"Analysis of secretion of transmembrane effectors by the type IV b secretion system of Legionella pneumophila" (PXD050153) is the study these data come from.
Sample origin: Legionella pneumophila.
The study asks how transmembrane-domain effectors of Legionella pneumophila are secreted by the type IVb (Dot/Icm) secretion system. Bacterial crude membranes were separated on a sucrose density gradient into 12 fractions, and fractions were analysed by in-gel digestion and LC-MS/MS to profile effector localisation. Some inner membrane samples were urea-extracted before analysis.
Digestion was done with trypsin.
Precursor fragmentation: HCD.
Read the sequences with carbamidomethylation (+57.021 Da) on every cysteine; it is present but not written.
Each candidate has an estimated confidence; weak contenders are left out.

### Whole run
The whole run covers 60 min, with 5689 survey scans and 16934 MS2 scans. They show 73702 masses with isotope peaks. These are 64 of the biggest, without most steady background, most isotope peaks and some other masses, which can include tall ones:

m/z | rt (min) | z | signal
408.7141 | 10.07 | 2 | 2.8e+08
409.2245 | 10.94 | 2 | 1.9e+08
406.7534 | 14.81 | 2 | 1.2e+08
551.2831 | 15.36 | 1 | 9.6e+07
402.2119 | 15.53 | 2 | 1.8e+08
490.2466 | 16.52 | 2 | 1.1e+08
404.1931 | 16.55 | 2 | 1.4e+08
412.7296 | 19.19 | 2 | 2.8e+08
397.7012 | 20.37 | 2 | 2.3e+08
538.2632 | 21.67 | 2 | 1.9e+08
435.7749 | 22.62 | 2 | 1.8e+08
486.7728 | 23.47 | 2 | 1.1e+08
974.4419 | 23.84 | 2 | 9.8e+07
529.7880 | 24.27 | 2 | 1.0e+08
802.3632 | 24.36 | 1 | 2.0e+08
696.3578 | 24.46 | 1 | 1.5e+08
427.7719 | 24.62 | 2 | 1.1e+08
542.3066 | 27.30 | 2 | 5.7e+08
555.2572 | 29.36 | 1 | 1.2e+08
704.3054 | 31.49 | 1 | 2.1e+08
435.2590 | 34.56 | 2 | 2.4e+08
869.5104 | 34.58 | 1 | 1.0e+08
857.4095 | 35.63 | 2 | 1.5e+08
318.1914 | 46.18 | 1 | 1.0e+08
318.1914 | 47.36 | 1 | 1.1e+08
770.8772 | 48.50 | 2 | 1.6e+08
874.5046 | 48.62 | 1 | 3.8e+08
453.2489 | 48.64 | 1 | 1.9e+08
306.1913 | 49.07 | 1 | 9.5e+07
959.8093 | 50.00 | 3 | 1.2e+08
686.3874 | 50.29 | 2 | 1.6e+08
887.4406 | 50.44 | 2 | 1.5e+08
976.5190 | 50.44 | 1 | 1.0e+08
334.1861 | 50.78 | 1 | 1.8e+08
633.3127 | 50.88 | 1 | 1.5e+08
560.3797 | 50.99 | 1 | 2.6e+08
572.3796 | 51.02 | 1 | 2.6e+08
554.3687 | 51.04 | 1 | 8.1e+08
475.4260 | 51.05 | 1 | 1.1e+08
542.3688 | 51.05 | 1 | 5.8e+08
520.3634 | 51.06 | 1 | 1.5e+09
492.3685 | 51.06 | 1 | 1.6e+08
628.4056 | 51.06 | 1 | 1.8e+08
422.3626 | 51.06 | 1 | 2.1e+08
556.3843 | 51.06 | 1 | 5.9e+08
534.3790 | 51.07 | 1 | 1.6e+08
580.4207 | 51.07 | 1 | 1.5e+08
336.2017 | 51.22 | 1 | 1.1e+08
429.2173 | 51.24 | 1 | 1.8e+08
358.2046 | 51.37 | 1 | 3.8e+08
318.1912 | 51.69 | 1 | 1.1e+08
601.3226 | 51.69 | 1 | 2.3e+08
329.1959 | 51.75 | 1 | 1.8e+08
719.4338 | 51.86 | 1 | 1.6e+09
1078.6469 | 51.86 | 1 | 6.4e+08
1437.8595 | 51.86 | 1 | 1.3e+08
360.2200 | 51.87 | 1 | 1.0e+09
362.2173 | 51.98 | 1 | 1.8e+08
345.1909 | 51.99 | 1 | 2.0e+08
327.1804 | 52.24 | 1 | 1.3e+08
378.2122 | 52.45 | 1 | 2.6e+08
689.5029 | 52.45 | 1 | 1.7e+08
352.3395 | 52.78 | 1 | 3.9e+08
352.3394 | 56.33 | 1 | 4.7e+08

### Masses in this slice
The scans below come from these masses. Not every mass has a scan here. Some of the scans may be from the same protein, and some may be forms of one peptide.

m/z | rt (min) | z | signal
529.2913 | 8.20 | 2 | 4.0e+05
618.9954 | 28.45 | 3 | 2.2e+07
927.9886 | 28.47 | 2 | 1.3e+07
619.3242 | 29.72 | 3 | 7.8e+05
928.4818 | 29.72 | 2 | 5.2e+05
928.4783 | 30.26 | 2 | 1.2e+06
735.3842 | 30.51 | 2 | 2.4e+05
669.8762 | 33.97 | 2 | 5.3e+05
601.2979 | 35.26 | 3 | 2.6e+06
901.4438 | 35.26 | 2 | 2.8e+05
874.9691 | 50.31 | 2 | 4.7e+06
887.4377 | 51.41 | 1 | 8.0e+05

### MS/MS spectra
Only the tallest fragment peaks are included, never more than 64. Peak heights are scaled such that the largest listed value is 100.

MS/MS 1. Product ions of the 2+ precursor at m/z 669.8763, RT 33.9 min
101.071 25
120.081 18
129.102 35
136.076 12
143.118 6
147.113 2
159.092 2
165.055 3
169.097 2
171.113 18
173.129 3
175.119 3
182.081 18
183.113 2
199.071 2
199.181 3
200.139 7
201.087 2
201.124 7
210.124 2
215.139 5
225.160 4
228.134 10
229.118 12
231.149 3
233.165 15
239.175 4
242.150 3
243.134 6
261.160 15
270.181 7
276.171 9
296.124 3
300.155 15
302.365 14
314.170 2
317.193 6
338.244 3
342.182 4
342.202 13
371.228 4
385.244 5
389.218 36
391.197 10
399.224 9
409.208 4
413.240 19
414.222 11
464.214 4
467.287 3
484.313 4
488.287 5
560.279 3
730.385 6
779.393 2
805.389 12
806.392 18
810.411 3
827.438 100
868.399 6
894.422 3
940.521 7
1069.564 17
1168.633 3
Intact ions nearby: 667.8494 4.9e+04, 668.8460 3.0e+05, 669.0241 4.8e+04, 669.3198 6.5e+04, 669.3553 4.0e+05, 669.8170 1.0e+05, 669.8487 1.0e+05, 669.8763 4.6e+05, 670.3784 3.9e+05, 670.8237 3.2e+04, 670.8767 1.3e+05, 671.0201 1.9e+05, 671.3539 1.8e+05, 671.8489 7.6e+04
Candidates, best first: unknown

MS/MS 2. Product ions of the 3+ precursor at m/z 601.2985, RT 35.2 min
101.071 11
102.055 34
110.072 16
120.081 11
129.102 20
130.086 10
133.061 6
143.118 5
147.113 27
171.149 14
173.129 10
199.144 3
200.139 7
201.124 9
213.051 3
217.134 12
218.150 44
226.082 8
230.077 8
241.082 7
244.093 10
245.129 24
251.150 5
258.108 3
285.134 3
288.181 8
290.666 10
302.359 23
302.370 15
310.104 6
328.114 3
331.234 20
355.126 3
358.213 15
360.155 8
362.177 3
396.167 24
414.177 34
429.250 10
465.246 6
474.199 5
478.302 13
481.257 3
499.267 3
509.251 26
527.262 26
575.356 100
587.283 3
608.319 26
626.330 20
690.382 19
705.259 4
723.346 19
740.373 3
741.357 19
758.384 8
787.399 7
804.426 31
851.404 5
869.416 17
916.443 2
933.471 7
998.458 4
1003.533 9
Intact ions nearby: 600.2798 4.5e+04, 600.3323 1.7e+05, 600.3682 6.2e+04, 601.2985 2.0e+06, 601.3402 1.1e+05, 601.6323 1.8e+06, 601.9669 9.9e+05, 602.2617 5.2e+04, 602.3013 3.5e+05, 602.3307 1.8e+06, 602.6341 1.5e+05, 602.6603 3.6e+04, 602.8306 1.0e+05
Candidates, best first: {"EFHLVDQENDPFIAK": 0.99}
From: Protein translocase subunit SecD (secD, A0A128WSD9)
What each peak is: 101.07 is imm. Q, 102.06 is a1, 110.07 is imm. H, 120.08 is imm. F, 129.10 is y1-H2O, 130.09 is y1-NH3, 147.11 is y1, 200.14 is y2-H2O, 201.12 is y2-NH3, 217.13 is internal PF-CO, 218.15 is y2, 230.08 is internal ND, 244.09 is internal DQ, 245.13 is internal PF, 251.15 is internal HL, 258.11 is internal QE, 285.13 is internal FH, 288.18 is y5++, 331.23 is y3, 358.21 is internal PFI, 360.16 is internal DPF, 362.18 is b6-H2O++, 396.17 is b3-H2O, 414.18 is b3, 429.25 is internal PFIA, 465.25 is internal HLVD, 474.20 is internal NDPF, 478.30 is y4, 499.27 is a4, 509.25 is b4-H2O, 527.26 is b4, 575.36 is y5, 608.32 is b5-H2O, 626.33 is b5, 690.38 is y6, 723.35 is b6-H2O, 741.36 is b6, 787.40 is y7-NH3, 804.43 is y7, 851.40 is b7-H2O, 869.42 is b7, 916.44 is y8-NH3, 933.47 is y8, 998.46 is b8

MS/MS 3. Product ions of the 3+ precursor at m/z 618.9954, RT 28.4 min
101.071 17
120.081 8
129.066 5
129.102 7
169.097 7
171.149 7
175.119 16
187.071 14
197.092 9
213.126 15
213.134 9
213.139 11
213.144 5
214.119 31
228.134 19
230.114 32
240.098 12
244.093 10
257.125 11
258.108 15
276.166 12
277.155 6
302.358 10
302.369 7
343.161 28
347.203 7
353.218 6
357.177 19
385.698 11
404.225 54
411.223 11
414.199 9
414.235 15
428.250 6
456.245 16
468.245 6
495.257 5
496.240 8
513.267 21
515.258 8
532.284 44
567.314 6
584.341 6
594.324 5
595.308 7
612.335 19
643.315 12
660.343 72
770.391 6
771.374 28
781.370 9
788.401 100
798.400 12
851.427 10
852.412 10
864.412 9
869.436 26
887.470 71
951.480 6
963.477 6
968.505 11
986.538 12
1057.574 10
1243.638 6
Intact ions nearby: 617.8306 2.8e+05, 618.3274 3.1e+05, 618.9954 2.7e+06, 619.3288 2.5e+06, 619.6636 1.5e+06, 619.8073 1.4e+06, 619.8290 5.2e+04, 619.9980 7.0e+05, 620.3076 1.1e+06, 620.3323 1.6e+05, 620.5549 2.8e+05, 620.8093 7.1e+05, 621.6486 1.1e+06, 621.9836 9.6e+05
Candidates, best first: {"VNELGVGEAVVQQQGATR": 0.99}
From: Protein translocase subunit SecD (secD, A0A128WSD9)
What each peak is: 101.07 is imm. Q, 129.07 is internal GA, 175.12 is y1, 187.07 is internal GE, 197.09 is b2-NH3, 214.12 is b2, 228.13 is internal VQ, 230.11 is internal GAT, 240.10 is internal GEA-H2O, 244.09 is internal NE, 257.13 is internal QQ, 258.11 is internal GEA, 276.17 is y2, 343.16 is b3, 347.20 is y3, 357.18 is internal NEL, 385.70 is y7-H2O++, 404.23 is y4, 414.20 is internal NELG, 428.25 is a4, 456.25 is b4, 495.26 is b5-H2O, 496.24 is b5-NH3, 513.27 is b5, 515.26 is y5-NH3, 532.28 is y5, 584.34 is a6, 594.32 is b6-H2O, 595.31 is b6-NH3, 612.34 is b6, 643.32 is y6-NH3, 660.34 is y6, 770.39 is y7-H2O, 771.37 is y7-NH3, 781.37 is b8-NH3, 788.40 is y7, 798.40 is b8, 851.43 is b9-H2O, 852.41 is b9-NH3, 869.44 is b9, 887.47 is y8, 951.48 is b10-NH3, 968.51 is b10, 986.54 is y9, 1057.57 is y10, 1243.64 is y12

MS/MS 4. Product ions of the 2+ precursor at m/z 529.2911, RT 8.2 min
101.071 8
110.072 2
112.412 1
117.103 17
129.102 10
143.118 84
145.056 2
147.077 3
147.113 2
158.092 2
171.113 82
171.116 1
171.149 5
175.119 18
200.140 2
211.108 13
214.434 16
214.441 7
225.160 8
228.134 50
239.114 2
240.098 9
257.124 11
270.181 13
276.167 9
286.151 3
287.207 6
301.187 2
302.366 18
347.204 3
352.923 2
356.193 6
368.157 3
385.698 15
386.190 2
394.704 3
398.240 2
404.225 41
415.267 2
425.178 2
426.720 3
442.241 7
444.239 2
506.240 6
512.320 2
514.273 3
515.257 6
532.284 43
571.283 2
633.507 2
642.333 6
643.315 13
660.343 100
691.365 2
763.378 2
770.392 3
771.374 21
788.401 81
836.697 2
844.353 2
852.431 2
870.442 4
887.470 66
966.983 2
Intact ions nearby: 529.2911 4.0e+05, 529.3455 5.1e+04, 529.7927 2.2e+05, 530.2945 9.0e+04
Relative to scan 3, this peptide measures about 797.40 Da lighter. Shared peaks include scan 3's y1, y2, y3, y4, y5, y6, y7 and y8. Shifted by that mass: scan 3's b10 to 171.11 (b2 here).
Candidates, best first: {"AVVQQQGATR": 0.99}
From: Protein translocase subunit SecD (secD, A0A128WSD9)
What each peak is: 101.07 is imm. Q, 143.12 is a2, 158.09 is y1-NH3, 171.11 is b2, 175.12 is y1, 200.14 is internal VQ-CO, 228.13 is internal VQ, 257.12 is internal QQ, 270.18 is b3, 276.17 is y2, 347.20 is y3, 356.19 is internal VQQ, 385.70 is y7-H2O++, 386.19 is y7-NH3++, 394.70 is y7++, 398.24 is b4, 404.23 is y4, 444.24 is y8++, 514.27 is y5-H2O, 515.26 is y5-NH3, 532.28 is y5, 642.33 is y6-H2O, 643.32 is y6-NH3, 660.34 is y6, 770.39 is y7-H2O, 771.37 is y7-NH3, 788.40 is y7, 870.44 is y8-NH3, 887.47 is y8

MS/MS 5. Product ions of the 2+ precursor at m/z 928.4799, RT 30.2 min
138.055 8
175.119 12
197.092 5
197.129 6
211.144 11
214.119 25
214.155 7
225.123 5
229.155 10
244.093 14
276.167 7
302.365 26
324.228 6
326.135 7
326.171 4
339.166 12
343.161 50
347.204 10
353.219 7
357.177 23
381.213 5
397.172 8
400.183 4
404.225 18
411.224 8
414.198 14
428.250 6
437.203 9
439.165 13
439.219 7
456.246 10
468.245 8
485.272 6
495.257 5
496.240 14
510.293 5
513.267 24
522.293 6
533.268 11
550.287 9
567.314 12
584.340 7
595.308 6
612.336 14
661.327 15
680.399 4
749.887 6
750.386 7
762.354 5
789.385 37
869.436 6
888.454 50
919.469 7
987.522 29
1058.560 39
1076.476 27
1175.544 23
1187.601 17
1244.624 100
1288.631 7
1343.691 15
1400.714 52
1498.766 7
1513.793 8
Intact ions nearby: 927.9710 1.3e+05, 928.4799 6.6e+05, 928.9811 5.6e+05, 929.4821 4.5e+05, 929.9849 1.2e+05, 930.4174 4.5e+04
Compared with scan 3, this peptide measures about 0.98 Da heavier. The peaks in common include that scan's b4, b5, b6, b9, y1, y2, y3 and y4. Moved by the same mass: that scan's y5 to 533.27, y6 to 661.33, y7 to 789.39, y8 to 888.45, y9 to 987.52.
Candidates, best first: {"VNELGVGEAVVQQQ(deam)GATR": 0.95}
From: Protein translocase subunit SecD (secD, A0A128WSD9)
What each peak is: 175.12 is y1, 197.09 is b2-NH3, 214.12 is b2, 244.09 is internal NE, 276.17 is y2, 326.14 is b3-NH3, 339.17 is internal NEL-H2O, 343.16 is b3, 347.20 is y3, 357.18 is internal NEL, 404.23 is y4, 414.20 is internal NELG, 428.25 is a4, 439.22 is b4-NH3, 456.25 is b4, 485.27 is a5, 495.26 is b5-H2O, 496.24 is b5-NH3, 513.27 is b5, 533.27 is y5, 584.34 is a6, 595.31 is b6-NH3, 612.34 is b6, 661.33 is y6, 789.39 is y7, 869.44 is b9, 888.45 is y8, 919.47 is precursor-H2O++, 987.52 is y9, 1058.56 is y10, 1187.60 is y11, 1244.62 is y12, 1343.69 is y13, 1400.71 is y14, 1513.79 is y15

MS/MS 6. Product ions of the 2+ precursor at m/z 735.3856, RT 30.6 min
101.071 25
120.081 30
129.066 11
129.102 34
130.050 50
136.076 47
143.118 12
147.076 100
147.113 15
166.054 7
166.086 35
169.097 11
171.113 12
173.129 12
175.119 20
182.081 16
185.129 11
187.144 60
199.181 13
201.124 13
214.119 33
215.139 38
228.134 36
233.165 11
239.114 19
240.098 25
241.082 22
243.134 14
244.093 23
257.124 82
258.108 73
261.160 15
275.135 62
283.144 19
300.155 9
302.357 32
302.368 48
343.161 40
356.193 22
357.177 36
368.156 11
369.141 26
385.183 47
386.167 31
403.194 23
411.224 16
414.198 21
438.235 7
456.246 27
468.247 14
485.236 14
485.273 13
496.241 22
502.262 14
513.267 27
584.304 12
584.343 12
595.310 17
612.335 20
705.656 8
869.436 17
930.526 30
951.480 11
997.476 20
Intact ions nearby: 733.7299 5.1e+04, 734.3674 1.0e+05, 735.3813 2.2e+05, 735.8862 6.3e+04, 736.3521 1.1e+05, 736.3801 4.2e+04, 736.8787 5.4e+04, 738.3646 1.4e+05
Compared with scan 3, this peptide measures about 385.21 Da lighter. Recurring here: that scan's b2, b3, b4, b5, b6 and b9. Shifted by that mass: that scan's y5 to 147.08 (y1 here), y6 to 275.14 (y2 here), y7 to 403.19 (y3 here), y8 to 502.26 (y4 here).
Candidates, best first: {"VNELGVGEAVVQQQ": 0.99}
From: Protein translocase subunit SecD (secD, A0A128WSD9)
What each peak is: 101.07 is imm. Q, 129.07 is y1-H2O, 130.05 is y1-NH3, 147.08 is y1, 214.12 is b2, 257.12 is y2-H2O, 258.11 is y2-NH3, 275.14 is y2, 300.16 is internal ELG, 343.16 is b3, 356.19 is internal VQQ, 357.18 is internal NEL, 385.18 is y3-H2O, 386.17 is y3-NH3, 403.19 is y3, 414.20 is internal NELG, 438.24 is b4-H2O, 456.25 is b4, 485.24 is y4-NH3, 485.27 is a5, 496.24 is b5-NH3, 502.26 is y4, 513.27 is b5, 584.30 is y5-NH3, 584.34 is a6, 595.31 is b6-NH3, 612.34 is b6, 869.44 is b9, 951.48 is b10-NH3

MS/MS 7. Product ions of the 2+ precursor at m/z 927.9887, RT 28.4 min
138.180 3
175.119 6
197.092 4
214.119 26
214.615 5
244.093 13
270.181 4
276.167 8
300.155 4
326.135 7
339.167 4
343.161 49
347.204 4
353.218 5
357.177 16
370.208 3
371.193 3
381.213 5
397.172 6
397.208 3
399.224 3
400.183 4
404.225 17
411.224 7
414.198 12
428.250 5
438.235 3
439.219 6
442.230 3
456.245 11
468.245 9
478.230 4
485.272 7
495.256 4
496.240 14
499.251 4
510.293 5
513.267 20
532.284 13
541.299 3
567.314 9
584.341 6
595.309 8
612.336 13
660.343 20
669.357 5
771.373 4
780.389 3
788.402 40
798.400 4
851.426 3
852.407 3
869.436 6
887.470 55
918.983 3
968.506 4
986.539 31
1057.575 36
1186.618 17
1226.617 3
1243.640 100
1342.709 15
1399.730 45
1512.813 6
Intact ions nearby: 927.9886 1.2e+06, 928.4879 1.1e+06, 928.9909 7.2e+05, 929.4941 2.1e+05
Same neutral mass as scan 3, in a different charge state and at about the same time. Recurring here: that scan's y4, y5, y6, y7, y8, y9, y10 and y12.
Candidates, best first: {"VNELGVGEAVVQQQGATR": 0.98}
From: Protein translocase subunit SecD (secD, A0A128WSD9)
What each peak is: 175.12 is y1, 197.09 is b2-NH3, 214.12 is b2, 244.09 is internal NE, 270.18 is internal LGV, 276.17 is y2, 300.16 is internal ELG, 326.14 is b3-NH3, 339.17 is internal NEL-H2O, 343.16 is b3, 347.20 is y3, 357.18 is internal NEL, 399.22 is internal ELGV, 404.23 is y4, 414.20 is internal NELG, 428.25 is a4, 438.24 is b4-H2O, 439.22 is b4-NH3, 456.25 is b4, 485.27 is a5, 495.26 is b5-H2O, 496.24 is b5-NH3, 513.27 is b5, 532.28 is y5, 584.34 is a6, 595.31 is b6-NH3, 612.34 is b6, 660.34 is y6, 669.36 is b7, 771.37 is y7-NH3, 780.39 is b8-H2O, 788.40 is y7, 798.40 is b8, 851.43 is b9-H2O, 852.41 is b9-NH3, 869.44 is b9, 887.47 is y8, 918.98 is precursor-H2O++, 968.51 is b10, 986.54 is y9, 1057.58 is y10, 1186.62 is y11, 1226.62 is y12-NH3, 1243.64 is y12, 1342.71 is y13, 1399.73 is y14, 1512.81 is y15

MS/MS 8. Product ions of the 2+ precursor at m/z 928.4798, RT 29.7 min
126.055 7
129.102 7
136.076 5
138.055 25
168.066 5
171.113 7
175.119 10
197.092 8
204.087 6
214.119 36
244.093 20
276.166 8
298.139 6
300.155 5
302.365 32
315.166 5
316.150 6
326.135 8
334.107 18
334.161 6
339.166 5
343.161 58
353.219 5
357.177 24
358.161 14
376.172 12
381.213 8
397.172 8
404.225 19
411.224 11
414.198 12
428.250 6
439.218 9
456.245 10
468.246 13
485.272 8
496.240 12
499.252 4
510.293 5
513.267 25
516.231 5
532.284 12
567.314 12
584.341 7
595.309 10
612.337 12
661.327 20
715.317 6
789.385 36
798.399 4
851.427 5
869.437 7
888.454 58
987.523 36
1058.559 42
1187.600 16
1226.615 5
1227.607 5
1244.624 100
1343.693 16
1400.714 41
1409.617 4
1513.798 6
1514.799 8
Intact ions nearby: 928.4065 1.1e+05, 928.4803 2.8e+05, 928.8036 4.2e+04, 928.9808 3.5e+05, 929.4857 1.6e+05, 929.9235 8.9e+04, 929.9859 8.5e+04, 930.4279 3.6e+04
The same precursor as scan 5. A modification may sit on another residue here, which would move the fragments between the two sites. Recurring here: scan 5's y8, y9, y10, y11, y12, y13, y14 and y15.
Candidates, best first: {"VNELGVGEAVVQQ(deam)QGATR": 0.90}
From: Protein translocase subunit SecD (secD, A0A128WSD9)
What each peak is: 171.11 is internal LG, 175.12 is y1, 197.09 is b2-NH3, 214.12 is b2, 244.09 is internal NE, 276.17 is y2, 300.16 is internal ELG, 315.17 is a3, 326.14 is b3-NH3, 339.17 is internal NEL-H2O, 343.16 is b3, 357.18 is internal NEL, 404.23 is y4, 414.20 is internal NELG, 428.25 is a4, 439.22 is b4-NH3, 456.25 is b4, 485.27 is a5, 496.24 is b5-NH3, 513.27 is b5, 532.28 is y5, 584.34 is a6, 595.31 is b6-NH3, 612.34 is b6, 661.33 is y6, 789.39 is y7, 798.40 is b8, 851.43 is b9-H2O, 869.44 is b9, 888.45 is y8, 987.52 is y9, 1058.56 is y10, 1187.60 is y11, 1226.62 is y12-H2O, 1227.61 is y12-NH3, 1244.62 is y12, 1343.69 is y13, 1400.71 is y14, 1513.80 is y15, 1514.80 is y15 13C

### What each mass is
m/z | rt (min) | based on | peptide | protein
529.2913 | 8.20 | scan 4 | AVVQQQGATR | secD
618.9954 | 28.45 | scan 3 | VNELGVGEAVVQQQGATR | secD
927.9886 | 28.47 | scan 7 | VNELGVGEAVVQQQGATR | secD
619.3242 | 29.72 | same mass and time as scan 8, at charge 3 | VNELGVGEAVVQQ(deam)QGATR | secD
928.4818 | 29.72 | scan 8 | VNELGVGEAVVQQ(deam)QGATR | secD
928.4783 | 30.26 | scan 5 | VNELGVGEAVVQQQ(deam)GATR | secD
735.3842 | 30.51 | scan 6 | VNELGVGEAVVQQQ | secD
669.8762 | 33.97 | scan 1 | unknown | -
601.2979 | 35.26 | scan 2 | EFHLVDQENDPFIAK | secD
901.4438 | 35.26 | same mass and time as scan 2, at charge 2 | EFHLVDQENDPFIAK | secD
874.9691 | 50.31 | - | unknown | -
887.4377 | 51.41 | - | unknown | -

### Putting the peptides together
- Scans 2, 3, 4, 5, 6, 7 and 8: 4 peptides of Protein translocase subunit SecD (secD, A0A128WSD9). These scans cover residues 238-255 and 280-294 of its 618 residues.